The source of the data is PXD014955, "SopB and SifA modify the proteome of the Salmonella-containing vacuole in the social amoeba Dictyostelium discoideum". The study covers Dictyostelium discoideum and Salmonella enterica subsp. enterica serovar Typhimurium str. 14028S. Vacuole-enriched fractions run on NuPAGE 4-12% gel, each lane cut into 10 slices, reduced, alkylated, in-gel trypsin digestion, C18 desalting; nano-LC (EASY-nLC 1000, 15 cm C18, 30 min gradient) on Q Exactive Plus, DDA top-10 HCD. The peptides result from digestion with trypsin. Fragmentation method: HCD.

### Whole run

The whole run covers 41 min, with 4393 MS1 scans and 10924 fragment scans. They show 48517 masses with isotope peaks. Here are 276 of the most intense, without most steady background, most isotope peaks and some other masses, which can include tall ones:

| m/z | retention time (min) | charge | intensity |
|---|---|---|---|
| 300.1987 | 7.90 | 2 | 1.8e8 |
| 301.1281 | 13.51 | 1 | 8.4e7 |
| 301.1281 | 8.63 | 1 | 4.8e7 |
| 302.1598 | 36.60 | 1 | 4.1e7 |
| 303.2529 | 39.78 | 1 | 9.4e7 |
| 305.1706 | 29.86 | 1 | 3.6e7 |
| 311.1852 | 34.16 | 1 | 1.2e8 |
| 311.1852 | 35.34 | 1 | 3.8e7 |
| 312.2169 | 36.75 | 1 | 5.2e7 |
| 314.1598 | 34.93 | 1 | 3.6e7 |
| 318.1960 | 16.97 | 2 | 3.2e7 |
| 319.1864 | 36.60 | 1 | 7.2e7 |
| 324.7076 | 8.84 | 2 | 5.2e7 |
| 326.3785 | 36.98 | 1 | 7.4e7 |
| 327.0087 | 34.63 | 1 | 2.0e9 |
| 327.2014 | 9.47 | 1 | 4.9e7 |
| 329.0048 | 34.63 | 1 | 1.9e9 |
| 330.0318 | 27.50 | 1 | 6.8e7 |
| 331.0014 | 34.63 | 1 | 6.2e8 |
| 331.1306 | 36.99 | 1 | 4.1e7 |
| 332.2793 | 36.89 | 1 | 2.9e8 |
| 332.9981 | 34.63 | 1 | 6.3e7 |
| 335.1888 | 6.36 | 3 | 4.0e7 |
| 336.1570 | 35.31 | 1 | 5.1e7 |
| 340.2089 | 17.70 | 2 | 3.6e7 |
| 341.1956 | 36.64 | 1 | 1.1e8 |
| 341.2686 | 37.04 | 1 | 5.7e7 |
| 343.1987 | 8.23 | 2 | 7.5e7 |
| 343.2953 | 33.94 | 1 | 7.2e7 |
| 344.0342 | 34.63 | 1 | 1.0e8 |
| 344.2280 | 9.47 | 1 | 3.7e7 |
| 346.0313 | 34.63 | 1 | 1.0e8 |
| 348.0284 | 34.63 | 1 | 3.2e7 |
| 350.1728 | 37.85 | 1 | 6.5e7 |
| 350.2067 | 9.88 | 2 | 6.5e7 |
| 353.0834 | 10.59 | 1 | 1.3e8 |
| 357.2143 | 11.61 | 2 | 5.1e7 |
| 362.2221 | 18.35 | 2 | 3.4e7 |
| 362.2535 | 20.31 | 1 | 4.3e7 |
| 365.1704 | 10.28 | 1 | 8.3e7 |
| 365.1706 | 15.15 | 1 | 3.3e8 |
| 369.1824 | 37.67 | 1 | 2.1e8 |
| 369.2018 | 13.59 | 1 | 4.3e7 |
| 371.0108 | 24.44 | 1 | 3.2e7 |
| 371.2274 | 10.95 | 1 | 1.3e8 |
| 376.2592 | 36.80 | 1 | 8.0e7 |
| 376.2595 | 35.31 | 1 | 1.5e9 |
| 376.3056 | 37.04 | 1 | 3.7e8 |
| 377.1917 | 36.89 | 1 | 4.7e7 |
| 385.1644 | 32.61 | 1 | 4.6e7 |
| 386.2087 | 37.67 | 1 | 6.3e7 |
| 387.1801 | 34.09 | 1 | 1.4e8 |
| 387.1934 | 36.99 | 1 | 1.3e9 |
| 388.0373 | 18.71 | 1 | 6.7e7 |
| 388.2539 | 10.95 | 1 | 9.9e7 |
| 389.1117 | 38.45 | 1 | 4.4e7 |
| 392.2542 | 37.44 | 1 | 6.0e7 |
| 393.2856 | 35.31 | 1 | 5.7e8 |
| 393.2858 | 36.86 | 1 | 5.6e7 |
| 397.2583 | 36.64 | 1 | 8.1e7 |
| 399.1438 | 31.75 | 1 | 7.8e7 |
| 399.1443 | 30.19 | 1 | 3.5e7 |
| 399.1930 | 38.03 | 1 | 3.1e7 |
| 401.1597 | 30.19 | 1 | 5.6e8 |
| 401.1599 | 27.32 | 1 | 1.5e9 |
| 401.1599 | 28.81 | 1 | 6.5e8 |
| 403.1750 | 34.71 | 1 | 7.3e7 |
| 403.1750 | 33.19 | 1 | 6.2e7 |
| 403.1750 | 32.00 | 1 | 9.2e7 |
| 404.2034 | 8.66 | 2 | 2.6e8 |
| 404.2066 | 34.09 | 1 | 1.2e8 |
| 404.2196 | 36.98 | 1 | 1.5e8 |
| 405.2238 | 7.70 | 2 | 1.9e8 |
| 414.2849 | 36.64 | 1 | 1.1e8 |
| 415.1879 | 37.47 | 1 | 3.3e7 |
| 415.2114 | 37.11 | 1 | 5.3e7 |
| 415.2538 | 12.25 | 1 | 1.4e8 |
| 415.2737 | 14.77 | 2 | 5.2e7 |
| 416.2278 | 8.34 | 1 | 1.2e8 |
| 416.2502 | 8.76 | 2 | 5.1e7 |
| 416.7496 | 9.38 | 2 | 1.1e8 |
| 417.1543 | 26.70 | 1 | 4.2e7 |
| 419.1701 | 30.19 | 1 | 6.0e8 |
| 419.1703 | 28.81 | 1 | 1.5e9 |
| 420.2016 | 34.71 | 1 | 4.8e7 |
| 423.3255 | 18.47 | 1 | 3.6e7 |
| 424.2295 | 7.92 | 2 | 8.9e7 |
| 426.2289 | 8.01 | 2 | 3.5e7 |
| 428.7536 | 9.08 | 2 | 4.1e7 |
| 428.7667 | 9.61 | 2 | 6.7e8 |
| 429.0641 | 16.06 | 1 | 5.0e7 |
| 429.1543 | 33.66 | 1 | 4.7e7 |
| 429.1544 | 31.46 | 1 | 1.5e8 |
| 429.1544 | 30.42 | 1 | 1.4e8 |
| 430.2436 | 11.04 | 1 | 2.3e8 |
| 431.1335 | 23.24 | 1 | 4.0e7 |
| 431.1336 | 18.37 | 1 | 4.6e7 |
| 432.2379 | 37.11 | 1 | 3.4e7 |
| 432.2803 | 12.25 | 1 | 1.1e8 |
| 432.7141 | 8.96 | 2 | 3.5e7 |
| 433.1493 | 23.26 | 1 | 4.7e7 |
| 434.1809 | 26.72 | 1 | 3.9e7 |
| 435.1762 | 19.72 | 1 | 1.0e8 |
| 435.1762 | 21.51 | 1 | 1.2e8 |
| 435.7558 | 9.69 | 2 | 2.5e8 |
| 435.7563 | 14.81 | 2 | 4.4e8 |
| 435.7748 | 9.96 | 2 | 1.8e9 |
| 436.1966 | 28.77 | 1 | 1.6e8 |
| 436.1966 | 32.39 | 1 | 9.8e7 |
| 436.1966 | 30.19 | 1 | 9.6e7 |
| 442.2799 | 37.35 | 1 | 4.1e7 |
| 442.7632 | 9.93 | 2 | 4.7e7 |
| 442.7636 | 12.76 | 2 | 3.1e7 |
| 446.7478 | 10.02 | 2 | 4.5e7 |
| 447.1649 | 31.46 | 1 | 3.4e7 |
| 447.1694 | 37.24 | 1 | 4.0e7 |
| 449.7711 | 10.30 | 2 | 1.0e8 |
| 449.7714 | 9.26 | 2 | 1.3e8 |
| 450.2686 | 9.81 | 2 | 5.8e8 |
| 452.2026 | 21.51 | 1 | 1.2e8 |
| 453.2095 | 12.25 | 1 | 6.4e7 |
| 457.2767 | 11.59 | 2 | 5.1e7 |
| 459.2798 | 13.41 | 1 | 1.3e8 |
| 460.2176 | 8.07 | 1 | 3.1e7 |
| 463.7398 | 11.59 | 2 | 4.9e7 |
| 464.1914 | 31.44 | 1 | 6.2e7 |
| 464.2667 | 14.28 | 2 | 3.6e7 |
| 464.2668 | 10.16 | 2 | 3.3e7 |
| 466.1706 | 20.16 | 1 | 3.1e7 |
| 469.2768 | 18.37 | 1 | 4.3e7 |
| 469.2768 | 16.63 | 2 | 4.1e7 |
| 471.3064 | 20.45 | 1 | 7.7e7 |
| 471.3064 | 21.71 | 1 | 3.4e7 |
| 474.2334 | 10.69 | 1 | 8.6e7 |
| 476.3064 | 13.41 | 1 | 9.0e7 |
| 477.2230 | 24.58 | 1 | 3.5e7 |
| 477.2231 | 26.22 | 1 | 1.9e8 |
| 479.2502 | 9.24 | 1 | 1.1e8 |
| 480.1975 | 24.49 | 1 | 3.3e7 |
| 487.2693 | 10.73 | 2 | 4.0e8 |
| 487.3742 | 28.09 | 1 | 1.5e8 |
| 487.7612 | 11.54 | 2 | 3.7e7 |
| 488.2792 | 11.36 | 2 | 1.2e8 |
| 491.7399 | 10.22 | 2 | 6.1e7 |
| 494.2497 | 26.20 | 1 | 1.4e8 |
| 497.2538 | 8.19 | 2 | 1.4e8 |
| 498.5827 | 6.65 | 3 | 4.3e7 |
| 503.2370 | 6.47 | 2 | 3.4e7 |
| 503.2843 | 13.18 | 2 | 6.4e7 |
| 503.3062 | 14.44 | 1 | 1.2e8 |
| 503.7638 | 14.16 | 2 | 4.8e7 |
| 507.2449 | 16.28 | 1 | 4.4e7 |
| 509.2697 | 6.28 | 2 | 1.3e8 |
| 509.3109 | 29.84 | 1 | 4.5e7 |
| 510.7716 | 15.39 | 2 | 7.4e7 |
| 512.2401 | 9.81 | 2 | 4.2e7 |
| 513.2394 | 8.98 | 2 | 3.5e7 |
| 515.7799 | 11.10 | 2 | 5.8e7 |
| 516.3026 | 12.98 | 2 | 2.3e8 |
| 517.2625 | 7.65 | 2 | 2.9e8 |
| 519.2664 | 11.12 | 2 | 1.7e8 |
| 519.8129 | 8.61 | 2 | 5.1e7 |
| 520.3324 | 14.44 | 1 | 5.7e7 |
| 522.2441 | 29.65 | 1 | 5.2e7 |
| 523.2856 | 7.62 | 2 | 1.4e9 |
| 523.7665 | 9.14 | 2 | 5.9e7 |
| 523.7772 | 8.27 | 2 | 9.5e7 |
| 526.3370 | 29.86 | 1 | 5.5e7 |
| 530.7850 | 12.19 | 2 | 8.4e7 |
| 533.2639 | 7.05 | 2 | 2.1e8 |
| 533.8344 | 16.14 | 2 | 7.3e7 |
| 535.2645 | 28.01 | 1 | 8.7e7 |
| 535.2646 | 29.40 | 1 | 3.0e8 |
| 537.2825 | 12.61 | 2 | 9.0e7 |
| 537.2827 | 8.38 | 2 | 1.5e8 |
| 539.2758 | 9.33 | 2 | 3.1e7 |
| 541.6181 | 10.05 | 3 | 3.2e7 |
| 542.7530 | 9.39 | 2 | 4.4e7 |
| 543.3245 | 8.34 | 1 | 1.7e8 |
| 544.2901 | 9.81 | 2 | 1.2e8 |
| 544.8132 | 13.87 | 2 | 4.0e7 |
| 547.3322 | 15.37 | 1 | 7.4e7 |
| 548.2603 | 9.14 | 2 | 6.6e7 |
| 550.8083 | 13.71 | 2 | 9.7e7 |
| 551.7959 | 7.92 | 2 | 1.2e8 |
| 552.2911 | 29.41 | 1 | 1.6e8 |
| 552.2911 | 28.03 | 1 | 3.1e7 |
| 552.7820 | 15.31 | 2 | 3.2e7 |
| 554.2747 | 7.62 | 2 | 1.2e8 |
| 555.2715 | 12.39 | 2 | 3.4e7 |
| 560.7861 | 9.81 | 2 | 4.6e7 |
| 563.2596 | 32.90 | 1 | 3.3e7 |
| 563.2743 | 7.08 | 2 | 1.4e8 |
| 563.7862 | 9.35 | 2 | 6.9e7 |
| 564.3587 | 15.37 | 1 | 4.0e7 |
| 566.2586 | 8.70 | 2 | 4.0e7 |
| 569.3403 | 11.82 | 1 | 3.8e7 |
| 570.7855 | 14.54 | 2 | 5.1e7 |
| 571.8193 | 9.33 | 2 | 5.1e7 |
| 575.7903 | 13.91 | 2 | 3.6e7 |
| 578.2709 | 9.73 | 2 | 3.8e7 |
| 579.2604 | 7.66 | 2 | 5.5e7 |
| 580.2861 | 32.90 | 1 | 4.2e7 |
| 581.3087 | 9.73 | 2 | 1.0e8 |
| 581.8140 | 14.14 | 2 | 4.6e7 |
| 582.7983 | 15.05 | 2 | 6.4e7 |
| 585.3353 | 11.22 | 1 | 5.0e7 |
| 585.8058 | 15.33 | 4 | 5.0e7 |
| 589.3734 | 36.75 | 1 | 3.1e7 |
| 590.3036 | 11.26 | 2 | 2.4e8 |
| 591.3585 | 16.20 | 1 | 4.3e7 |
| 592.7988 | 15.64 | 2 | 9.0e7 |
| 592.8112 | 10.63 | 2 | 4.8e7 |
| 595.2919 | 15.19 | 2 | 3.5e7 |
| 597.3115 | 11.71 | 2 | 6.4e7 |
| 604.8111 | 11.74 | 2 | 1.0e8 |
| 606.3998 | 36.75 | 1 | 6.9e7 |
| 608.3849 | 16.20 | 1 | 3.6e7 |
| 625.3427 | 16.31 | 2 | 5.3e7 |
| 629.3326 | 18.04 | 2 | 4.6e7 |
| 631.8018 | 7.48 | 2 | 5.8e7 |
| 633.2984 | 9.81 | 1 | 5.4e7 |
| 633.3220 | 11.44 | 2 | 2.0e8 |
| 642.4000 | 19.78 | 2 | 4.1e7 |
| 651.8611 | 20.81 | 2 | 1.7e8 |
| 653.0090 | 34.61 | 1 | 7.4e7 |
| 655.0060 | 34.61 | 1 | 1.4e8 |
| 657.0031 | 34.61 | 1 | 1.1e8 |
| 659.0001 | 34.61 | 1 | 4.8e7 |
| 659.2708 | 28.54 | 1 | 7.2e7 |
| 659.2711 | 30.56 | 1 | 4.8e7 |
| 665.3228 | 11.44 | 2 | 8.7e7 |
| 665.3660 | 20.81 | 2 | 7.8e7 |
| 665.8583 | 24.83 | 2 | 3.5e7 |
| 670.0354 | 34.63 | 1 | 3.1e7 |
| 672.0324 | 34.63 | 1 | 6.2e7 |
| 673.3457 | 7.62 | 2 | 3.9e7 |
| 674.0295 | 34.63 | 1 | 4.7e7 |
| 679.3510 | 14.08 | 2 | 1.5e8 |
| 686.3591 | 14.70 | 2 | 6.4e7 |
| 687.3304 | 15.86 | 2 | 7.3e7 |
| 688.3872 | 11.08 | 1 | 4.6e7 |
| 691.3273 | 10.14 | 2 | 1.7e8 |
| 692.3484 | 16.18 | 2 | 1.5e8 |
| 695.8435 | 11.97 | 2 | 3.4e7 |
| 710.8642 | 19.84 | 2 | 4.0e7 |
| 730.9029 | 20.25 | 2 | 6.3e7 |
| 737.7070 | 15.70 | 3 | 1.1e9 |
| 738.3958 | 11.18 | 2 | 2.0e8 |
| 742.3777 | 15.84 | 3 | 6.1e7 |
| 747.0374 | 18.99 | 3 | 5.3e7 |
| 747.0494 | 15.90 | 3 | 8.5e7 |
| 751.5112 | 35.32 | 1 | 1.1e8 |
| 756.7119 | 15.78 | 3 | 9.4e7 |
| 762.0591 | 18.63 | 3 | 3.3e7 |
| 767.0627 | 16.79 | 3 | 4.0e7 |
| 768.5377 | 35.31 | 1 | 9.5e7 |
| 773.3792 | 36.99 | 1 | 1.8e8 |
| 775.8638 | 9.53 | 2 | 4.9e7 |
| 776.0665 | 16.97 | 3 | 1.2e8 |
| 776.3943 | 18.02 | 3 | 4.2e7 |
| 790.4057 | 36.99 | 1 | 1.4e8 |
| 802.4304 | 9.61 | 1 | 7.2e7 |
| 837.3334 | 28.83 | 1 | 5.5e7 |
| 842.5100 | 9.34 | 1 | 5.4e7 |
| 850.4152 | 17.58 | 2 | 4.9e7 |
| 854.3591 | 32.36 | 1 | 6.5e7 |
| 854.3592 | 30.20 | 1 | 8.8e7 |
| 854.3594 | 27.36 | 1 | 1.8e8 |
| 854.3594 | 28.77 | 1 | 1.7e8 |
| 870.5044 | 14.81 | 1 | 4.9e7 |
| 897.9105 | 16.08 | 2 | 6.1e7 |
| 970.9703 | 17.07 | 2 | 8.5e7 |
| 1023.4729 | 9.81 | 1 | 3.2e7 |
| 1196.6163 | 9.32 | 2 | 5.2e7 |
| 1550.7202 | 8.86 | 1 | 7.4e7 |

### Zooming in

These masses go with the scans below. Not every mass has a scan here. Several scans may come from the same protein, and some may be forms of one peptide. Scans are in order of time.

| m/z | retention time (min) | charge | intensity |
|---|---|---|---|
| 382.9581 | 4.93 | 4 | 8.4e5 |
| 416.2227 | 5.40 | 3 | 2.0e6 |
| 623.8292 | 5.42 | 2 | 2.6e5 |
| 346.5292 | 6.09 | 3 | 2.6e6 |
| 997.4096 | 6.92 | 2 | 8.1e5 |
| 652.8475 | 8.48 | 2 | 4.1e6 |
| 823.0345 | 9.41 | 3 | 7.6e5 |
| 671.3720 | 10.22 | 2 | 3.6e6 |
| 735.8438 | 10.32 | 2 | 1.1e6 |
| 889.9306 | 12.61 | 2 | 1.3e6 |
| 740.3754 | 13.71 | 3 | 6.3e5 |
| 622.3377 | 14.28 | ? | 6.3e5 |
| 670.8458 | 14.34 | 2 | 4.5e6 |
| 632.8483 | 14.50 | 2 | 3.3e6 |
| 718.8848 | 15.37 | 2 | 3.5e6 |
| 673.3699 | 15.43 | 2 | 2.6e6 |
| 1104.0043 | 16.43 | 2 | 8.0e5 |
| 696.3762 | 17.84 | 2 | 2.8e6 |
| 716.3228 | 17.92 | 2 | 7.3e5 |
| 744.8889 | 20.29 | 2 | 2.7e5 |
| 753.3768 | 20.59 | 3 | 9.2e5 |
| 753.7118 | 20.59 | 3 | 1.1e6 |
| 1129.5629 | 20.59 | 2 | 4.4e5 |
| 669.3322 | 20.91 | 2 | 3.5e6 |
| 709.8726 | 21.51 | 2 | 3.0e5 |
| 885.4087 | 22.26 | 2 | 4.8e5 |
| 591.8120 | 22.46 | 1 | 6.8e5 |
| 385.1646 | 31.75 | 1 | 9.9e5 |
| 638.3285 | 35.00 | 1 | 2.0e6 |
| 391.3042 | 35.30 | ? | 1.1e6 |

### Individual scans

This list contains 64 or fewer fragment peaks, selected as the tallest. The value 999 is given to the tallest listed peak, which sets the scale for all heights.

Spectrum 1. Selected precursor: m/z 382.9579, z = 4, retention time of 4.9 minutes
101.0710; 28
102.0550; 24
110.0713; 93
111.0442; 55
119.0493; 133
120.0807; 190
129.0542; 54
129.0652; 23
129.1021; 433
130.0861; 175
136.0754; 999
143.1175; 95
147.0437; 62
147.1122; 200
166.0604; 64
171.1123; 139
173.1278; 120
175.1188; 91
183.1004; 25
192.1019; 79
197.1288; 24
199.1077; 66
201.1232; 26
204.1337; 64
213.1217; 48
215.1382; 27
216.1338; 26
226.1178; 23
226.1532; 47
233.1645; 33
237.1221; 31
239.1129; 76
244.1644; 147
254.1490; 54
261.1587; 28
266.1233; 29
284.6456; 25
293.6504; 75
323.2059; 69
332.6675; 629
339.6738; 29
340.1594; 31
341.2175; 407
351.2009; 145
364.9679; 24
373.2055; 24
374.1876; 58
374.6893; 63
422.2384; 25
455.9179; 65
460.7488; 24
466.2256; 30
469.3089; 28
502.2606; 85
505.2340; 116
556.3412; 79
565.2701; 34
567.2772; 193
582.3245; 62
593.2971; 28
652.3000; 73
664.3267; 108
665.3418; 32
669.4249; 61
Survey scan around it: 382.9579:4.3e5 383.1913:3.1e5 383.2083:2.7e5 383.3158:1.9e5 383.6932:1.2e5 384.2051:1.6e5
Candidates:
- YTTHQTQLSKPPK | high, 99%
Ions assigned: 147.1122 y1, 244.1644 y2, 341.2175 y3, 171.1123 y3(2+), 469.3089 y4, 556.3412 y5, 669.4249 y6, 582.3245 y10(2+), 422.2384 y11(3+), 455.9179 y12(3+), 129.1021 y1-18, 130.0861 y1-17, 226.1532 y2-18, 323.2059 y3-18, 237.1221 a2, 340.1594 int TTH, 101.0710 immonium Q, 110.0713 immonium H, 136.0754 immonium Y

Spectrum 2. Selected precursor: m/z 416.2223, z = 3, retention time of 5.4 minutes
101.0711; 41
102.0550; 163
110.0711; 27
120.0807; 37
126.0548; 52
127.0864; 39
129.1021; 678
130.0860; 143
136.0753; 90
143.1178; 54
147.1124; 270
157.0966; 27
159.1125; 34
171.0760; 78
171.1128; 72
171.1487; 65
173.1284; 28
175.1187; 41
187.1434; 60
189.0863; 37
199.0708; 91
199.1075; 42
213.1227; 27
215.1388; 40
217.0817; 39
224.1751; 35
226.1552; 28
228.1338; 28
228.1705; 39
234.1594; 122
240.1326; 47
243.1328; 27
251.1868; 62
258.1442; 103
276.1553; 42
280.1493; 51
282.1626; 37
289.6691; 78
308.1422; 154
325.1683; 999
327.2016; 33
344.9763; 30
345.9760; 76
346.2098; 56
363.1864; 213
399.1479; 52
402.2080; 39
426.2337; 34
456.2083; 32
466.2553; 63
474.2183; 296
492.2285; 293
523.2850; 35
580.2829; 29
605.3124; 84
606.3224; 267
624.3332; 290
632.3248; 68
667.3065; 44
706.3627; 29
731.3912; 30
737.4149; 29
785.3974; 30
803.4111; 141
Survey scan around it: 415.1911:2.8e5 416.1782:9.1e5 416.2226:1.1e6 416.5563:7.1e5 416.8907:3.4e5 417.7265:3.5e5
Candidates:
- ESVKPTIESEK | high, 99%
Ions assigned: 147.1124 y1, 276.1553 y2, 363.1864 y3, 492.2285 y4, 605.3124 y5, 706.3627 y6, 803.4111 y7, 402.2080 y7(2+), 466.2553 y8(2+), 217.0817 b2, 129.1021 y1-18, 130.0860 y1-17, 258.1442 y2-18, 474.2183 y4-18, 785.3974 y7-18, 199.0708 b2-18, 426.2337 b4-18, 523.2850 b5-18, 624.3332 b6-18, 737.4149 b7-18, 102.0550 a1, 189.0863 a2, 327.2016 int KPT

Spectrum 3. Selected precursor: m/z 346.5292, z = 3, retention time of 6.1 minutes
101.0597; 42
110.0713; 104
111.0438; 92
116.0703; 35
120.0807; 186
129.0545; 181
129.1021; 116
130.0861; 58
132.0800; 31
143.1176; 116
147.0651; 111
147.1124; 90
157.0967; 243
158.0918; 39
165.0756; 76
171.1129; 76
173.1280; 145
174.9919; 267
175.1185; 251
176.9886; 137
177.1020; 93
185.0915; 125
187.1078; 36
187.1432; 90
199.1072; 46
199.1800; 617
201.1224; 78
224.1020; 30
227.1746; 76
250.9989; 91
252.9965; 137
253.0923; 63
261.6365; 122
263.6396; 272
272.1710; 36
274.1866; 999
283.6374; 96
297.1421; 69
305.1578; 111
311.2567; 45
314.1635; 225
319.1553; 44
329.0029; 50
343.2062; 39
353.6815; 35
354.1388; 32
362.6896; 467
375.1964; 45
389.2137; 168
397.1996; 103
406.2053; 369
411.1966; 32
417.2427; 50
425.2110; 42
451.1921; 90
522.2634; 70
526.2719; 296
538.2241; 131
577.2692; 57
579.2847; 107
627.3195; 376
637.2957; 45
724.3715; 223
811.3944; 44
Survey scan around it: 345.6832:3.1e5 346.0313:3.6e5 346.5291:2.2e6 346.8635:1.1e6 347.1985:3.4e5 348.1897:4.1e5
Candidates:
- LISPTHDVR | high, 99%
Ions assigned: 175.1185 y1, 274.1866 y2, 389.2137 y3, 526.2719 y4, 263.6396 y4(2+), 627.3195 y5, 314.1635 y5(2+), 724.3715 y6, 362.6896 y6(2+), 406.2053 y7(2+), 227.1746 b2, 158.0918 y1-17, 305.1578 y5-18(2+), 353.6815 y6-18(2+), 397.1996 y7-18(2+), 199.1800 a2, 157.0967 int SP-28, 171.1129 int PT-28, 173.1280 int IS-28, 185.0915 int SP, 199.1072 int PT, 201.1224 int IS, 253.0923 int HD, 354.1388 int THD, 451.1921 int PTHD, 110.0713 immonium H

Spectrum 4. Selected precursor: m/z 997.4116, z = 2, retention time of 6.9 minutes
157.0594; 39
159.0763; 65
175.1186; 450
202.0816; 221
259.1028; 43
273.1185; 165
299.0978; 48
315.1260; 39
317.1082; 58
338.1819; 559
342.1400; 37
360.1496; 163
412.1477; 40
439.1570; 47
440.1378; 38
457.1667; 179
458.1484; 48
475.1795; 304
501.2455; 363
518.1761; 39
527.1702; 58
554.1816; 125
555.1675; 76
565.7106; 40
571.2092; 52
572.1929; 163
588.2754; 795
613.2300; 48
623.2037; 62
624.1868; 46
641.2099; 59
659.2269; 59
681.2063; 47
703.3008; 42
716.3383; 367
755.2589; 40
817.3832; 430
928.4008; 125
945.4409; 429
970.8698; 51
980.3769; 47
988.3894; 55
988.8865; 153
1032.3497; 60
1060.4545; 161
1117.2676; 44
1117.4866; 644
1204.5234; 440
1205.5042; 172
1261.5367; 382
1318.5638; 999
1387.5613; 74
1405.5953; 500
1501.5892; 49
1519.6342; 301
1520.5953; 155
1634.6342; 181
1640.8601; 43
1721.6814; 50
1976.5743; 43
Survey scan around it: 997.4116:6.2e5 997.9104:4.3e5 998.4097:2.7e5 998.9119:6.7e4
Candidates:
- TGNSDNSGGSGDQTQSYYR | high, 99%
Ions assigned: 175.1186 y1, 338.1819 y2, 501.2455 y3, 588.2754 y4, 716.3383 y5, 817.3832 y6, 945.4409 y7, 1117.4866 y9, 1204.5234 y10, 1261.5367 y11, 1318.5638 y12, 1405.5953 y13, 703.3008 y13(2+), 1519.6342 y14, 1721.6814 y16, 159.0763 b2, 273.1185 b3, 360.1496 b4, 475.1795 b5, 342.1400 b4-18, 457.1667 b5-18, 458.1484 b5-17, 571.2092 b6-18, 572.1929 b6-17, 659.2269 b7-17, 1032.3497 b12-17, 988.8865 precursor-17(2+), 202.0816 int NS, 259.1028 int GNS, 299.0978 int NSD-18, 317.1082 int NSD

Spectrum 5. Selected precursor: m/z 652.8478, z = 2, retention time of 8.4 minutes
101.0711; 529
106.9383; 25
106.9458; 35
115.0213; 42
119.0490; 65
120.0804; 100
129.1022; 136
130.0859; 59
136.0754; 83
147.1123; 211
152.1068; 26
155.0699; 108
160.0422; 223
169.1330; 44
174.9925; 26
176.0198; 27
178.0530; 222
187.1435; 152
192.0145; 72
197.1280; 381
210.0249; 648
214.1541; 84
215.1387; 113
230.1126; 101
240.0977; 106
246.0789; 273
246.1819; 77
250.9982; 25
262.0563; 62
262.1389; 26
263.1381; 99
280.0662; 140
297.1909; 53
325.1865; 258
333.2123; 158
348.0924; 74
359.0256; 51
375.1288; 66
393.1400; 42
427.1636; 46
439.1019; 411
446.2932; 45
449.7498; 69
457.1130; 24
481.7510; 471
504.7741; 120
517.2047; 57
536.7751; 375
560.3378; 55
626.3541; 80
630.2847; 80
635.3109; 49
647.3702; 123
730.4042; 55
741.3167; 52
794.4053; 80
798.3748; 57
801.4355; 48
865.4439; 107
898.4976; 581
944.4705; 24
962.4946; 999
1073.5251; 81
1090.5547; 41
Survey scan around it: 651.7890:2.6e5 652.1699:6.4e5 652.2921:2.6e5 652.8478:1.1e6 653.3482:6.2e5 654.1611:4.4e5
Candidates:
- LTQPAM[Oxidation]SNISVK | high, 99%
Ions assigned: 147.1123 y1, 246.1819 y2, 333.2123 y3, 446.2932 y4, 560.3378 y5, 647.3702 y6, 794.4053 y7, 865.4439 y8, 962.4946 y9, 481.7510 y9(2+), 1090.5547 y10, 215.1387 b2, 129.1022 y1-18, 130.0859 y1-17, 730.4042 y7-64, 898.4976 y9-64, 449.7498 y9-64(2+), 1073.5251 y10-17, 536.7751 y10-18(2+), 197.1280 b2-18, 325.1865 b3-18, 187.1435 a2, 230.1126 int TQ, 517.2047 int PAM[Oxidation]SN, 101.0711 immonium Q

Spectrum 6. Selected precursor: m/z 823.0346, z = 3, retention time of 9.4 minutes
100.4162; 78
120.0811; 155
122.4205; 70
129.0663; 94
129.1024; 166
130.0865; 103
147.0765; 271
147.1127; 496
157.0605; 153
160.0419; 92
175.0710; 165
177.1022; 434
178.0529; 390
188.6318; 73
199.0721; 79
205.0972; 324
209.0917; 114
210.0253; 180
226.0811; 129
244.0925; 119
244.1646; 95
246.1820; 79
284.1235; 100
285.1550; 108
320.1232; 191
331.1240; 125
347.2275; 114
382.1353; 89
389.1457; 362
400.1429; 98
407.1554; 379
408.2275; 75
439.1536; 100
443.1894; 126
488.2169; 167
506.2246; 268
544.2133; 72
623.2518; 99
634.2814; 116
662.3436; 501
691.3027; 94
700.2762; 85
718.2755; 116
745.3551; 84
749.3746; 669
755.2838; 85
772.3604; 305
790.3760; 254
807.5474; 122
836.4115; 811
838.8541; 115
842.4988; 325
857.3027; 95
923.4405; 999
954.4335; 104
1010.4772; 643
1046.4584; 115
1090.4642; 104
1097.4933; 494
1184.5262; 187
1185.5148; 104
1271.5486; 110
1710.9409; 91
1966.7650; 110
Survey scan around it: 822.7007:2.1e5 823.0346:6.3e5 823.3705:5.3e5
Candidates:
- GFDSVQGVGSSSSSSSSSSSSNNTVK with an M+1 precursor | high, 99%
Ions assigned: 147.1127 y1, 246.1820 y2, 347.2275 y3, 662.3436 y6, 749.3746 y7, 836.4115 y8, 923.4405 y9, 1010.4772 y10, 1097.4933 y11, 1184.5262 y12, 1271.5486 y13, 838.8541 y18(2+), 205.0972 b2, 320.1232 b3, 407.1554 b4, 506.2246 b5, 634.2814 b6, 691.3027 b7, 790.3760 b8, 129.1024 y1-18, 130.0865 y1-17, 389.1457 b4-18, 488.2169 b5-18, 772.3604 b8-18, 1090.4642 b12-18, 177.1022 a2, 147.0765 int SS-28, 157.0605 int SS-18, 175.0710 int SS, 285.1550 int VQG, 120.0811 immonium F

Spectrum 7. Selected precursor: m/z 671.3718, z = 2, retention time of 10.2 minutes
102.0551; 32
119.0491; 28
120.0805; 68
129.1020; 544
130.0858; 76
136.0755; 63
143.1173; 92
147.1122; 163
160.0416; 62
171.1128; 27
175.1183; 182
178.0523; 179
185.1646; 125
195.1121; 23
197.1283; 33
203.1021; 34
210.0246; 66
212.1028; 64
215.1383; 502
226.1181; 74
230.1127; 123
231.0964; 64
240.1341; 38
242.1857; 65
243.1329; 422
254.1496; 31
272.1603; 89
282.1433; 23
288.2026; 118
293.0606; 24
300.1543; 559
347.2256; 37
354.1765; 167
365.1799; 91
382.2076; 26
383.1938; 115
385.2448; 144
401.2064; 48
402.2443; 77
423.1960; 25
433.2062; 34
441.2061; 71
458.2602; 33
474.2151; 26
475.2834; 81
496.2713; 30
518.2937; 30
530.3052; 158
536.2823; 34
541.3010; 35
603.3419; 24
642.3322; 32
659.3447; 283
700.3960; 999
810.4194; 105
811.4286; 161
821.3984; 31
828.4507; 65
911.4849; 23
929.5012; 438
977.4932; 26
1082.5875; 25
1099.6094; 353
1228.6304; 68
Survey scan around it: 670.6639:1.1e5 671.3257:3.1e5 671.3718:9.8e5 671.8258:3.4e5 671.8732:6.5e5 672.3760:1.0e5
Candidates:
- IEGLTQPQQSIK | high, 99%
Ions assigned: 147.1122 y1, 347.2256 y3, 475.2834 y4, 603.3419 y5, 700.3960 y6, 828.4507 y7, 929.5012 y8, 1099.6094 y10, 1228.6304 y11, 243.1329 b2, 300.1543 b3, 129.1020 y1-18, 130.0858 y1-17, 242.1857 y2-18, 458.2602 y4-17, 811.4286 y7-17, 911.4849 y8-18, 1082.5875 y10-17, 541.3010 y10-18(2+), 282.1433 b3-18, 496.2713 b5-18, 977.4932 b9-18, 215.1383 a2, 272.1603 a3, 143.1173 int GL-28, 171.1128 int GL, 212.1028 int TQ-18, 226.1181 int QP, 230.1127 int TQ, 354.1765 int QPQ, 441.2061 int PQQS, 102.0551 immonium E

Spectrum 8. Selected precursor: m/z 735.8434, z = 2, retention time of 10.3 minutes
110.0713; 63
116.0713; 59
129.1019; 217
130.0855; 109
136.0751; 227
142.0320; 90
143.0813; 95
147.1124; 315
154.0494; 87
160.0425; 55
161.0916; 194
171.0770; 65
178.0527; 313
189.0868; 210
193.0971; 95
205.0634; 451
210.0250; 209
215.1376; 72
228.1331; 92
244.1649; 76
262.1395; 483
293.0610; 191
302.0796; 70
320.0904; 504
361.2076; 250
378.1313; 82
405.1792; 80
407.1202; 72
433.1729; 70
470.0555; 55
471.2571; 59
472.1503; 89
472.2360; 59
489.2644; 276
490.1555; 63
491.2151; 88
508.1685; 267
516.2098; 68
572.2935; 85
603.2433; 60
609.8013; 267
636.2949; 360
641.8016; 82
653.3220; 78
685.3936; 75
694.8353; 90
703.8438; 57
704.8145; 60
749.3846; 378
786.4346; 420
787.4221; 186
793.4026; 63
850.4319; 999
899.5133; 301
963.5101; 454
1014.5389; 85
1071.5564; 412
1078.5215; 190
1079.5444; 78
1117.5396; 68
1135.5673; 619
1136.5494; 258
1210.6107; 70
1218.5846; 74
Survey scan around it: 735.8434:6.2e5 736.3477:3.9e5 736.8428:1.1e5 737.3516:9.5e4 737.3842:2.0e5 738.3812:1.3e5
Candidates:
- TSM[Oxidation]GDITLM[Oxidation]QVDK | high, 99%
Ions assigned: 147.1124 y1, 262.1395 y2, 361.2076 y3, 489.2644 y4, 636.2949 y5, 749.3846 y6, 850.4319 y7, 963.5101 y8, 1135.5673 y10, 641.8016 y11(2+), 189.0868 b2, 508.1685 b5, 129.1019 y1-18, 130.0855 y1-17, 471.2571 y4-18, 472.2360 y4-17, 786.4346 y7-64, 899.5133 y8-64, 1014.5389 y9-64, 1117.5396 y10-18, 609.8013 y11-64(2+), 171.0770 b2-18, 490.1555 b5-18, 603.2433 b6-18, 161.0916 a2, 703.8438 precursor-64(2+), 205.0634 int M[Oxidation]G, 215.1376 int IT, 228.1331 int QV, 320.0904 int M[Oxidation]GD, 407.1202 int SM[Oxidation]GD, 433.1729 int M[Oxidation]GDI

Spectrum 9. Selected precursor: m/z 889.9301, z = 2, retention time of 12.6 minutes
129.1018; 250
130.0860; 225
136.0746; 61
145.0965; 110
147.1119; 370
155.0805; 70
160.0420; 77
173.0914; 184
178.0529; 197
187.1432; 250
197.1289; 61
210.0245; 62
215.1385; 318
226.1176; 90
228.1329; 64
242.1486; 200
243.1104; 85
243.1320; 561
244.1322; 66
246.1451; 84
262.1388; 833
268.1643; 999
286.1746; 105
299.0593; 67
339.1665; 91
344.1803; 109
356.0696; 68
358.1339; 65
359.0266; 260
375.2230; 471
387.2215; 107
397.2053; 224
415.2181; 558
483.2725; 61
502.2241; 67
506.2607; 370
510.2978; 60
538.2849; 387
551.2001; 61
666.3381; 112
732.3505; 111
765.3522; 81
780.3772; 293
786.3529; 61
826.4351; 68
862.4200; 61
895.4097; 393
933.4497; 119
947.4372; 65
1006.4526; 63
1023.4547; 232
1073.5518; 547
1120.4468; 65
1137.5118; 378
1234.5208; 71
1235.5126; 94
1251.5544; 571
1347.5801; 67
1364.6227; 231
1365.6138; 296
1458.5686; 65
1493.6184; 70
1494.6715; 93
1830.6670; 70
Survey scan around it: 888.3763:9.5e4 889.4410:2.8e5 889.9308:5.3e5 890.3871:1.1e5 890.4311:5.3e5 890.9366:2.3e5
Candidates:
- ATIELNNQDNQYLDK | high, 99%
Ions assigned: 147.1119 y1, 262.1388 y2, 375.2230 y3, 538.2849 y4, 666.3381 y5, 780.3772 y6, 895.4097 y7, 1137.5118 y9, 1251.5544 y10, 173.0914 b2, 286.1746 b3, 415.2181 b4, 129.1018 y1-18, 130.0860 y1-17, 1006.4526 y8-17, 1234.5208 y10-17, 155.0805 b2-18, 268.1643 b3-18, 397.2053 b4-18, 145.0965 a2, 387.2215 a4, 187.1432 int TI-28, 197.1289 int TI-18, 215.1385 int TI, 228.1329 int LN, 243.1320 int IE, 344.1803 int TIE, 358.1339 int NQD, 136.0746 immonium Y

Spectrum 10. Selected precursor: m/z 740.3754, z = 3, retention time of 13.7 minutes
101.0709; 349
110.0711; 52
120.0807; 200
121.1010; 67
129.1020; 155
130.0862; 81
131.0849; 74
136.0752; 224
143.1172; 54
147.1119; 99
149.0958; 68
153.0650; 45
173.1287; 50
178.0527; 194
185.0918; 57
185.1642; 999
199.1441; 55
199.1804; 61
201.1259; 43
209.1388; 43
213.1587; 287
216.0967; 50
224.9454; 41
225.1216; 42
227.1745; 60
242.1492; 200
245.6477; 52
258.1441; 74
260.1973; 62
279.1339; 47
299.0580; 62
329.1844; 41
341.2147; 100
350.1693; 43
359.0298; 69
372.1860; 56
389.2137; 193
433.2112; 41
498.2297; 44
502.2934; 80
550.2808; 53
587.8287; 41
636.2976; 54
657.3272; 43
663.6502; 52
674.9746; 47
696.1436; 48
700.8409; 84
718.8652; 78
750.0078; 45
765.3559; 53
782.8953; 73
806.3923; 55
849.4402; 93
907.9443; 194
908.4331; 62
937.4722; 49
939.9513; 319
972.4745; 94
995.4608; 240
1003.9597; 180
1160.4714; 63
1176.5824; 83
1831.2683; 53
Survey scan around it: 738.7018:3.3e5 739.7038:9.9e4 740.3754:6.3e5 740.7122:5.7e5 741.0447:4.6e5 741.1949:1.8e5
Candidates:
- VLQSYVESHGGNVSM[Oxidation]ILNQK | high, 99%
Ions assigned: 147.1119 y1, 389.2137 y3, 502.2934 y4, 849.4402 y7, 1176.5824 y11, 657.3272 y12(2+), 700.8409 y13(2+), 765.3559 y14(2+), 939.9513 y17(2+), 1003.9597 y18(2+), 213.1587 b2, 341.2147 b3, 636.2976 b12(2+), 129.1020 y1-18, 130.0862 y1-17, 258.1441 y2-17, 372.1860 y3-17, 806.3923 y15-17(2+), 907.9443 y17-64(2+), 995.4608 y18-17(2+), 185.1642 a2, 199.1804 int IL-28, 216.0967 int QS, 227.1745 int IL, 242.1492 int LQ, 350.1693 int SYV, 101.0709 immonium Q, 110.0711 immonium H, 136.0752 immonium Y

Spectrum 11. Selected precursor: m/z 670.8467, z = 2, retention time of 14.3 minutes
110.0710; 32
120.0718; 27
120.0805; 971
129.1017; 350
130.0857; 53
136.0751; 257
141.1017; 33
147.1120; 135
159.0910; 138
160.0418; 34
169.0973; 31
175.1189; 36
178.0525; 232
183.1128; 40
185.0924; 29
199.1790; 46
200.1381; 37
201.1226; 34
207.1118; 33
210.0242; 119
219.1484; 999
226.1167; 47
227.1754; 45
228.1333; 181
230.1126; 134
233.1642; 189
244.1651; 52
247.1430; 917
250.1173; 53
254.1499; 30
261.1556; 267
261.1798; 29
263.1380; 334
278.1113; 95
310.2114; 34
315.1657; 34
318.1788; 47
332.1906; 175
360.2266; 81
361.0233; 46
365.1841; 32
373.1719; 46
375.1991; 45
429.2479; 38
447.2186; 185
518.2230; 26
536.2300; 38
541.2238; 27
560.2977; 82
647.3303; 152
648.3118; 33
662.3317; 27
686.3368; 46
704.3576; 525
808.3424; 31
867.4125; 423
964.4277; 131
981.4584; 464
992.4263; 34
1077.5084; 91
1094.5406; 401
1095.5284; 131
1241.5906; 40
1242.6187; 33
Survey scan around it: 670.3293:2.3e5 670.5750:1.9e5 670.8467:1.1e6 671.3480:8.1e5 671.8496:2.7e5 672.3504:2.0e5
Candidates:
- VFLNYGSLDANK | high, 99%
Ions assigned: 147.1120 y1, 261.1556 y2, 332.1906 y3, 447.2186 y4, 560.2977 y5, 647.3303 y6, 704.3576 y7, 867.4125 y8, 981.4584 y9, 1094.5406 y10, 247.1430 b2, 360.2266 b3, 129.1017 y1-18, 130.0857 y1-17, 315.1657 y3-17, 686.3368 y7-18, 964.4277 y9-17, 1077.5084 y10-17, 219.1484 a2, 662.3317 precursor-17(2+), 183.1128 int SL-18, 200.1381 int LN-28, 201.1226 int SL, 228.1333 int LN, 250.1173 int NY-28, 278.1113 int NY, 373.1719 int GSLD, 375.1991 int FLN, 120.0805 immonium F, 136.0751 immonium Y

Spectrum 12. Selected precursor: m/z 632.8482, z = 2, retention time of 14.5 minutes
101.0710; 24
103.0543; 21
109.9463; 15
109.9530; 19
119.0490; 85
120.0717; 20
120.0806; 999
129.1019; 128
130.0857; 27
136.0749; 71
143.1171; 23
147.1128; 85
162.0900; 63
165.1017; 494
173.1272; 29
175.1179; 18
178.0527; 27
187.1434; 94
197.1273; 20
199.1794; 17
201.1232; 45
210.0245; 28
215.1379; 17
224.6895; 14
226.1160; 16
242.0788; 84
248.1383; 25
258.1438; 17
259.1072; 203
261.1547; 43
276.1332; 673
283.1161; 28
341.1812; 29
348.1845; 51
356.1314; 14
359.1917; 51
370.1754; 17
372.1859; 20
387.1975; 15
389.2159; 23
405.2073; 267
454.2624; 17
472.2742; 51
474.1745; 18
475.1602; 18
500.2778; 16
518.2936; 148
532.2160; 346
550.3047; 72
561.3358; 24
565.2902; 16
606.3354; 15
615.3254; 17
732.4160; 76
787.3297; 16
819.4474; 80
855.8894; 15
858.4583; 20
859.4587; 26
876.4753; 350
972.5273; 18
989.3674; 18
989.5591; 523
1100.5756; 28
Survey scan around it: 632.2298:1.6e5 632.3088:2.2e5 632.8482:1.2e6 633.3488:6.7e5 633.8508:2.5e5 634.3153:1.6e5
Candidates:
- FQLGSTLIGSNK | high, 99%
Ions assigned: 147.1128 y1, 261.1547 y2, 348.1845 y3, 405.2073 y4, 518.2936 y5, 732.4160 y7, 819.4474 y8, 876.4753 y9, 989.5591 y10, 276.1332 b2, 389.2159 b3, 129.1019 y1-18, 130.0857 y1-17, 387.1975 y4-18, 500.2778 y5-18, 858.4583 y9-18, 859.4587 y9-17, 972.5273 y10-17, 550.3047 y11-18(2+), 259.1072 b2-17, 372.1859 b3-17, 1100.5756 b11-18, 248.1383 a2, 187.1434 int TL-28, 197.1273 int TL-18, 215.1379 int TL, 258.1438 int LGS, 359.1917 int LGST, 101.0710 immonium Q, 120.0806 immonium F

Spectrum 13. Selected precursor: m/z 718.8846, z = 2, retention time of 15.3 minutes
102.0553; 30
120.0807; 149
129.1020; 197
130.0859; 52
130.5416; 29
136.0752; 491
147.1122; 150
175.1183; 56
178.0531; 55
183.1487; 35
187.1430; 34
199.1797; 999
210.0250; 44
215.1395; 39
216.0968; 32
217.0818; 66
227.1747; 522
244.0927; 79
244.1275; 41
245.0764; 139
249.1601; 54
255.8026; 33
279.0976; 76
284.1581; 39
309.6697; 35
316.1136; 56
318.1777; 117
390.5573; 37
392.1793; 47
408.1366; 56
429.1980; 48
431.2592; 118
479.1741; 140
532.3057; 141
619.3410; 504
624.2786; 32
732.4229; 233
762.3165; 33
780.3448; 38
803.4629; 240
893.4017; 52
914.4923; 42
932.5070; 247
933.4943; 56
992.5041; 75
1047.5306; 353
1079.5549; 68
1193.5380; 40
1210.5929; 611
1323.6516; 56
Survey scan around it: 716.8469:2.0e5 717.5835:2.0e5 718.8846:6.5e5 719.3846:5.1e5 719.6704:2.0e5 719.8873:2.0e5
Candidates:
- ILYDEAISTLGNK | high, 99%
Ions assigned: 147.1122 y1, 318.1777 y3, 431.2592 y4, 532.3057 y5, 619.3410 y6, 732.4229 y7, 803.4629 y8, 932.5070 y9, 1047.5306 y10, 1210.5929 y11, 227.1747 b2, 129.1020 y1-18, 130.0859 y1-17, 244.1275 y2-17, 914.4923 y9-18, 199.1797 a2, 187.1430 int TL-28, 215.1395 int TL, 217.0818 int DE-28, 245.0764 int DE, 279.0976 int YD, 316.1136 int DEA, 392.1793 int LYD, 408.1366 int YDE, 429.1980 int DEAI, 479.1741 int YDEA, 102.0553 immonium E, 136.0752 immonium Y

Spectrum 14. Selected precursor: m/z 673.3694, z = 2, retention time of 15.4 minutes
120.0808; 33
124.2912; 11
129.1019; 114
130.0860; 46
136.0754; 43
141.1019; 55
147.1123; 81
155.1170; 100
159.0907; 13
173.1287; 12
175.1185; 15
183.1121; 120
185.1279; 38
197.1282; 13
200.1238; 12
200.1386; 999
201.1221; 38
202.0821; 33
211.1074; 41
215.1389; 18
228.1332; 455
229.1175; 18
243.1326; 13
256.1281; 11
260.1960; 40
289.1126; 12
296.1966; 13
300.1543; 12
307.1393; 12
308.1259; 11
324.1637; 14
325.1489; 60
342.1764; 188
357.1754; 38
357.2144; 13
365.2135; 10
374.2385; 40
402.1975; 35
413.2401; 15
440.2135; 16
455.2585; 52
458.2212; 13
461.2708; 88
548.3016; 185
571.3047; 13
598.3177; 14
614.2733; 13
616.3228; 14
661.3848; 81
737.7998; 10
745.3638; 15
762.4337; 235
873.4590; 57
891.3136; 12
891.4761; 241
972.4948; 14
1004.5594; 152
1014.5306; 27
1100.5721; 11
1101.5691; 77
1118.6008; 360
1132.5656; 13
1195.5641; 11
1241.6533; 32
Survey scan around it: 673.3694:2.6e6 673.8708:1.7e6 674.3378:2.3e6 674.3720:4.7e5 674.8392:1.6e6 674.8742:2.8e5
Candidates:
- NINLETLSSNIK | high, 99%
Ions assigned: 147.1123 y1, 260.1960 y2, 374.2385 y3, 461.2708 y4, 548.3016 y5, 661.3848 y6, 762.4337 y7, 891.4761 y8, 1004.5594 y9, 1118.6008 y10, 228.1332 b2, 342.1764 b3, 455.2585 b4, 972.4948 b9, 129.1019 y1-18, 130.0860 y1-17, 357.2144 y3-17, 873.4590 y8-18, 1101.5691 y10-17, 211.1074 b2-17, 324.1637 b3-18, 325.1489 b3-17, 200.1386 a2, 173.1287 int LS-28, 183.1121 int LS-18, 197.1282 int TL-18, 201.1221 int LS, 202.0821 int SN, 215.1389 int TL, 243.1326 int LE, 289.1126 int SSN, 357.1754 int NLE, 402.1975 int LSSN, 458.2212 int NLET

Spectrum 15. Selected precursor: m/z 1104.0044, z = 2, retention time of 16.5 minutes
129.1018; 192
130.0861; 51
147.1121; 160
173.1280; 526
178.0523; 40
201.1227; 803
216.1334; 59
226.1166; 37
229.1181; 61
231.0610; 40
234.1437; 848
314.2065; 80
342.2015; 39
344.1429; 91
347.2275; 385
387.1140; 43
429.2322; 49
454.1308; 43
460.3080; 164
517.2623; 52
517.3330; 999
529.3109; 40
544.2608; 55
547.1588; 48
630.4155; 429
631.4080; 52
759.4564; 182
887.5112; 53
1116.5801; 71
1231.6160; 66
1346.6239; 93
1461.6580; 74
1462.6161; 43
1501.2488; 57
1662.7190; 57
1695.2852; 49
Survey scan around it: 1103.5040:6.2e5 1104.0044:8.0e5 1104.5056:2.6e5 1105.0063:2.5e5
Candidates:
- SLIDDSNDDDDNQEIGLISK with an M+1 precursor | high, 99%
Ions assigned: 147.1121 y1, 234.1437 y2, 347.2275 y3, 460.3080 y4, 517.3330 y5, 630.4155 y6, 759.4564 y7, 887.5112 y8, 1116.5801 y10, 1231.6160 y11, 1346.6239 y12, 1461.6580 y13, 1662.7190 y15, 201.1227 b2, 314.2065 b3, 429.2322 b4, 544.2608 b5, 129.1018 y1-18, 130.0861 y1-17, 216.1334 y2-18, 173.1280 a2, 229.1181 int ID, 231.0610 int DD, 342.2015 int LID, 344.1429 int IDD

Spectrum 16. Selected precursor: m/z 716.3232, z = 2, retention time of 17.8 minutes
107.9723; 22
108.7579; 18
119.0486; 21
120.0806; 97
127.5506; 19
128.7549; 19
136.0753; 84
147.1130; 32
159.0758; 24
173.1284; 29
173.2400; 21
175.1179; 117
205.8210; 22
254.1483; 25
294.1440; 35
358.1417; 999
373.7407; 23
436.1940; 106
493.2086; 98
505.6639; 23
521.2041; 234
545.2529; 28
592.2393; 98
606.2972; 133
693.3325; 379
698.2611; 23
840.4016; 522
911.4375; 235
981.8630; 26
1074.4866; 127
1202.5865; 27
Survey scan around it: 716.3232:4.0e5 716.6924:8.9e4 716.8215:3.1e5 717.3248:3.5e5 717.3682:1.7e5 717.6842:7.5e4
Candidates:
- [Gln->pyro-Glu]-QVM[Oxidation]YAFSGIC[Carbamidomethyl]TR | high, 99%
Ions assigned: 175.1179 y1, 436.1940 y3, 606.2972 y5, 693.3325 y6, 840.4016 y7, 911.4375 y8, 1074.4866 y9, 358.1417 b3, 521.2041 b4, 592.2393 b5, 294.1440 b3-64, 493.2086 a4, 120.0806 immonium F, 136.0753 immonium Y

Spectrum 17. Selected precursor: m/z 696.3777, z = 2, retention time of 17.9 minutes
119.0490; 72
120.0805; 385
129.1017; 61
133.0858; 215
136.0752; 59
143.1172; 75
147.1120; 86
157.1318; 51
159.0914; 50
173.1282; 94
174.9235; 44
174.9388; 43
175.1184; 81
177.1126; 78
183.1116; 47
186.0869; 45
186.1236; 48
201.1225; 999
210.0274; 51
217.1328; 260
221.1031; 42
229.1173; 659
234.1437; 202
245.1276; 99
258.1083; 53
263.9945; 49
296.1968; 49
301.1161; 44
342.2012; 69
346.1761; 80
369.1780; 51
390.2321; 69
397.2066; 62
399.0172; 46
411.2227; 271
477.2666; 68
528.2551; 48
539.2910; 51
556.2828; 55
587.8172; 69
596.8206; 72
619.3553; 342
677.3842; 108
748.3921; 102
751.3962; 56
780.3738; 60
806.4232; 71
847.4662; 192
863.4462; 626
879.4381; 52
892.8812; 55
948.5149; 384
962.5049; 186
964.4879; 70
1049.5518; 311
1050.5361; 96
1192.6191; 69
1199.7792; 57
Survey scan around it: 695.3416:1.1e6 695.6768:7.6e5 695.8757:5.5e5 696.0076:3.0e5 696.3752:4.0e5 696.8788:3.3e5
Candidates:
- DILSVGESLSGVSK with an M+1 precursor | high, 99%
Ions assigned: 147.1120 y1, 234.1437 y2, 390.2321 y4, 477.2666 y5, 677.3842 y7, 806.4232 y8, 863.4462 y9, 962.5049 y10, 1049.5518 y11, 229.1173 b2, 342.2012 b3, 129.1017 y1-18, 411.2227 b4-18, 201.1225 a2

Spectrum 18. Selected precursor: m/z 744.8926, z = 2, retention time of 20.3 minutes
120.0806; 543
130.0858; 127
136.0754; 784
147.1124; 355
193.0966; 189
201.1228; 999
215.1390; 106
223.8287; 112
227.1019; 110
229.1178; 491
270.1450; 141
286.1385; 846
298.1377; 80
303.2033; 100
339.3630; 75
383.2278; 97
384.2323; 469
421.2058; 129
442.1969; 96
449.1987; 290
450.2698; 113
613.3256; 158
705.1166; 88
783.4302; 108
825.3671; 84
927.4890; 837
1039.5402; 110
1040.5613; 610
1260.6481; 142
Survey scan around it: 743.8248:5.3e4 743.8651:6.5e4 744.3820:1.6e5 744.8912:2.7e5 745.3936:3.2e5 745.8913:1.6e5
Candidates:
- DIGYLGSGIYFGVK | high, 99%
Ions assigned: 147.1124 y1, 303.2033 y3, 450.2698 y4, 613.3256 y5, 783.4302 y7, 927.4890 y9, 1040.5613 y10, 1260.6481 y12, 229.1178 b2, 286.1385 b3, 449.1987 b4, 130.0858 y1-17, 201.1228 a2, 421.2058 a4, 120.0806 immonium F, 136.0754 immonium Y

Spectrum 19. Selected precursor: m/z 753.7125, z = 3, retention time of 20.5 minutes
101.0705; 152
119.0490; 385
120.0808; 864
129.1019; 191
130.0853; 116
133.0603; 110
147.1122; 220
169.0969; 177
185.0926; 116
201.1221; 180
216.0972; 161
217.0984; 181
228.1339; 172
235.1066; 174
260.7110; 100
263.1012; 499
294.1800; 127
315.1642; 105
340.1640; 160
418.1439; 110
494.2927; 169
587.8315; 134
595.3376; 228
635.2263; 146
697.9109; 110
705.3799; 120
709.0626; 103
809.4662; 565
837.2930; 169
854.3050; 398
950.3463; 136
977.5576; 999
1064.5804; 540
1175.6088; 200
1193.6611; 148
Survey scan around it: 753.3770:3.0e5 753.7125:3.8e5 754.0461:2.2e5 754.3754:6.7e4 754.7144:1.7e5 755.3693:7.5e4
Candidates:
- FDSSDTNSIVQSPATITSIFK with an M+1 precursor | fairly high, 90%
Ions assigned: 147.1122 y1, 294.1800 y2, 494.2927 y4, 595.3376 y5, 809.4662 y7, 977.5576 y9, 1064.5804 y10, 263.1012 b2, 854.3050 b8, 129.1019 y1-18, 130.0853 y1-17, 1175.6088 y11-17, 587.8315 y11-18(2+), 635.2263 b6-18, 837.2930 b8-17, 950.3463 b9-17, 235.1066 a2, 169.0969 int PA, 201.1221 int SI, 216.0972 int TN, 228.1339 int VQ, 315.1642 int NSI, 101.0705 immonium Q, 120.0808 immonium F

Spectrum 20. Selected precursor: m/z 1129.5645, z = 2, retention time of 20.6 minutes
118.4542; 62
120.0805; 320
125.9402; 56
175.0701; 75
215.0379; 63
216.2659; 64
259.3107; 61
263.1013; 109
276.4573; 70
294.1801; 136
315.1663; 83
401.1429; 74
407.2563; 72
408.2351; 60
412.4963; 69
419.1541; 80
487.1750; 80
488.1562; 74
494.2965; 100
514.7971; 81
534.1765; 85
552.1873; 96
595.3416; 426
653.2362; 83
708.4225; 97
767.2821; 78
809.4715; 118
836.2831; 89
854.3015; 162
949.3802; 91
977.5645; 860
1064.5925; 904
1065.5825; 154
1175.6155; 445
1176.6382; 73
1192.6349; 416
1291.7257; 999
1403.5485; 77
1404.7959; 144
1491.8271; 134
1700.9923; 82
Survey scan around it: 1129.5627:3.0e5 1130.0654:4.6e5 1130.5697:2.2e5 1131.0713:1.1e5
Candidates:
- FDSSDTNSIVQSPATITSIFK | high, 99%
Ions assigned: 294.1801 y2, 407.2563 y3, 494.2965 y4, 595.3416 y5, 708.4225 y6, 809.4715 y7, 977.5645 y9, 1064.5925 y10, 1192.6349 y11, 1291.7257 y12, 1404.7959 y13, 1491.8271 y14, 263.1013 b2, 552.1873 b5, 653.2362 b6, 767.2821 b7, 854.3015 b8, 1175.6155 y11-17, 419.1541 b4-18, 534.1765 b5-18, 949.3802 b9-18, 175.0701 int SS, 315.1663 int NSI, 120.0805 immonium F

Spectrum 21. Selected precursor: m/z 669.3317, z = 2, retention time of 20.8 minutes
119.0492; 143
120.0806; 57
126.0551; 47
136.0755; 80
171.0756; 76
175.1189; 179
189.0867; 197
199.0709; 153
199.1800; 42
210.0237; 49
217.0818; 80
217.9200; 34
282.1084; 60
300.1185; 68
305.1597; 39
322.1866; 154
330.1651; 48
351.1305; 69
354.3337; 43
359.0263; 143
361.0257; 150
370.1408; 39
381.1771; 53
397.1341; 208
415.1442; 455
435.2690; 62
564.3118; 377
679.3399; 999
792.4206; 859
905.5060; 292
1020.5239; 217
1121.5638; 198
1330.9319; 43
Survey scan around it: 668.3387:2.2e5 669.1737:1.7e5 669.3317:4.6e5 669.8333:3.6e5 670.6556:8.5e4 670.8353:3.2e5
Candidates:
- ESTDLIDEIFR | high, 99%
Ions assigned: 175.1189 y1, 322.1866 y2, 435.2690 y3, 564.3118 y4, 679.3399 y5, 792.4206 y6, 905.5060 y7, 1020.5239 y8, 217.0818 b2, 305.1597 y2-17, 199.0709 b2-18, 300.1185 b3-18, 415.1442 b4-18, 189.0867 a2, 330.1651 int TDL, 120.0806 immonium F

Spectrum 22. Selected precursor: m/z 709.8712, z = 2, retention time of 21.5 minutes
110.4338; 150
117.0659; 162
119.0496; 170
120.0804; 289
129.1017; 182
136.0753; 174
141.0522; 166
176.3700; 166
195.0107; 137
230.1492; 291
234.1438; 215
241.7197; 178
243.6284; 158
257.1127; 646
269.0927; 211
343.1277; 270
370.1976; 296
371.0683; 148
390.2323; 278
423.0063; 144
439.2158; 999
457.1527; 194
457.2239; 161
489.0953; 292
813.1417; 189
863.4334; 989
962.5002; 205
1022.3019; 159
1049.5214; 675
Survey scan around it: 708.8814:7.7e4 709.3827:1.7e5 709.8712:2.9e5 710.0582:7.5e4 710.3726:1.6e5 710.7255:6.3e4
Candidates:
- [Formyl]-DILSVGESLSGVSK | low, 40%
Ions assigned: 234.1438 y2, 390.2323 y4, 863.4334 y9, 962.5002 y10, 1049.5214 y11, 257.1127 b2, 370.1976 b3, 457.2239 b4, 129.1017 y1-18, 439.2158 b4-18

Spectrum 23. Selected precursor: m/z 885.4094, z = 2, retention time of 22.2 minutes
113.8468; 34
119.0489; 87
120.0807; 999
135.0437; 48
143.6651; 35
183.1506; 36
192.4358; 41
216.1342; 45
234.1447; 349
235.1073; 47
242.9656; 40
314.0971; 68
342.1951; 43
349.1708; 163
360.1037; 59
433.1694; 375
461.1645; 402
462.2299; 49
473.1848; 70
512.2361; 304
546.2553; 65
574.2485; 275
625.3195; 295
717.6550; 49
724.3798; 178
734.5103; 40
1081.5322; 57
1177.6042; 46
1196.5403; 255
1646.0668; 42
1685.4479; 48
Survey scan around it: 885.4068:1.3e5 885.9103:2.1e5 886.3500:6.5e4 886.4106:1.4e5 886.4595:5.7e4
Candidates:
- [Gln->pyro-Glu]-QSDFIDDEIVIYDSK | high, 99%
Ions assigned: 234.1447 y2, 349.1708 y3, 512.2361 y4, 625.3195 y5, 724.3798 y6, 1081.5322 y9, 314.0971 b3, 461.1645 b4, 574.2485 b5, 216.1342 y2-18, 433.1694 a4, 546.2553 a5, 360.1037 int DDE, 473.1848 int IDDE, 120.0807 immonium F

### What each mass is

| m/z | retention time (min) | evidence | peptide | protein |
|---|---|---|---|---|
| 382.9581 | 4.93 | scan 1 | YTTHQTQLSKPPK | Poly [ADP-ribose] polymerase (Q54LJ4) |
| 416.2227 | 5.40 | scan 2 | ESVKPTIESEK | Poly [ADP-ribose] polymerase (Q54LJ4) |
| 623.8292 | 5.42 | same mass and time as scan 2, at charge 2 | ESVKPTIESEK | Poly [ADP-ribose] polymerase (Q54LJ4) |
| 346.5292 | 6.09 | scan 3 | LISPTHDVR | Poly [ADP-ribose] polymerase (Q54LJ4) |
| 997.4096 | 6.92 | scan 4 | TGNSDNSGGSGDQTQSYYR | Poly [ADP-ribose] polymerase (Q54LJ4) |
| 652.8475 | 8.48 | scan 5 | LTQPAM[Oxidation]SNISVK | Poly [ADP-ribose] polymerase (Q54LJ4) |
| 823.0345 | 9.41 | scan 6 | GFDSVQGVGSSSSSSSSSSSSNNTVK with an M+1 precursor | Poly [ADP-ribose] polymerase (Q54LJ4) |
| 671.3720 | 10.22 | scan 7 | IEGLTQPQQSIK | Poly [ADP-ribose] polymerase (Q54LJ4) |
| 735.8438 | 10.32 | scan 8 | TSM[Oxidation]GDITLM[Oxidation]QVDK | Poly [ADP-ribose] polymerase (Q54LJ4) |
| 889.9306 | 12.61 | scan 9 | ATIELNNQDNQYLDK | Poly [ADP-ribose] polymerase (Q54LJ4) |
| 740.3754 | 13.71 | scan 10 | VLQSYVESHGGNVSM[Oxidation]ILNQK | Poly [ADP-ribose] polymerase (Q54LJ4) |
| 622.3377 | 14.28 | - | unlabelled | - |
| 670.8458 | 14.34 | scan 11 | VFLNYGSLDANK | Poly [ADP-ribose] polymerase (Q54LJ4) |
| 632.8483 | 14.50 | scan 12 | FQLGSTLIGSNK | Poly [ADP-ribose] polymerase (Q54LJ4) |
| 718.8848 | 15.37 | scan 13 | ILYDEAISTLGNK | Poly [ADP-ribose] polymerase (Q54LJ4) |
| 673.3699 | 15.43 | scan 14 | NINLETLSSNIK | Poly [ADP-ribose] polymerase (Q54LJ4) |
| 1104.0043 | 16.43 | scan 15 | SLIDDSNDDDDNQEIGLISK with an M+1 precursor | Poly [ADP-ribose] polymerase (Q54LJ4) |
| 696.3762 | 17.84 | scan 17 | DILSVGESLSGVSK with an M+1 precursor | Poly [ADP-ribose] polymerase (Q54LJ4) |
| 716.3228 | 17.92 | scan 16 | [Gln->pyro-Glu]-QVM[Oxidation]YAFSGIC[Carbamidomethyl]TR | Poly [ADP-ribose] polymerase (Q54LJ4) |
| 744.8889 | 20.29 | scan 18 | DIGYLGSGIYFGVK | Poly [ADP-ribose] polymerase (Q54LJ4) |
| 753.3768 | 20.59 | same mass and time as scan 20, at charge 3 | FDSSDTNSIVQSPATITSIFK | Poly [ADP-ribose] polymerase (Q54LJ4) |
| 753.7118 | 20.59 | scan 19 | FDSSDTNSIVQSPATITSIFK with an M+1 precursor | Poly [ADP-ribose] polymerase (Q54LJ4) |
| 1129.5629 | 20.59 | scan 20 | FDSSDTNSIVQSPATITSIFK | Poly [ADP-ribose] polymerase (Q54LJ4) |
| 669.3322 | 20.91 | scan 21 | ESTDLIDEIFR | Poly [ADP-ribose] polymerase (Q54LJ4) |
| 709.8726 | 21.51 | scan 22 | [Formyl]-DILSVGESLSGVSK (only a guess) | Poly [ADP-ribose] polymerase (Q54LJ4), if the peptide is right |
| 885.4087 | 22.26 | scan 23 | [Gln->pyro-Glu]-QSDFIDDEIVIYDSK | Poly [ADP-ribose] polymerase (Q54LJ4) |
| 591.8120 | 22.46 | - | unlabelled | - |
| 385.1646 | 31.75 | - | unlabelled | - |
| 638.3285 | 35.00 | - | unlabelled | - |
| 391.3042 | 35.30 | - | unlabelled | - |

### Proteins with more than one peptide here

- Scans 1, 2, 3, 4, 5, 6, 7, 8, 9, 10, 11, 12, 13, 14, 15, 16, 17, 18, 19, 20, 21 and 23: 21 peptides of Poly [ADP-ribose] polymerase (DDB_G0286613, Q54LJ4). These scans cover residues 28-47, 81-92, 217-247, 284-295, 336-348, 365-377, 400-410, 441-454, 497-508, 591-604, 636-689, 728-738, 747-766, 952-960, 968-982, 1206-1238 and 1242-1253 of its 2563 residues. Scan 22 may belong here too.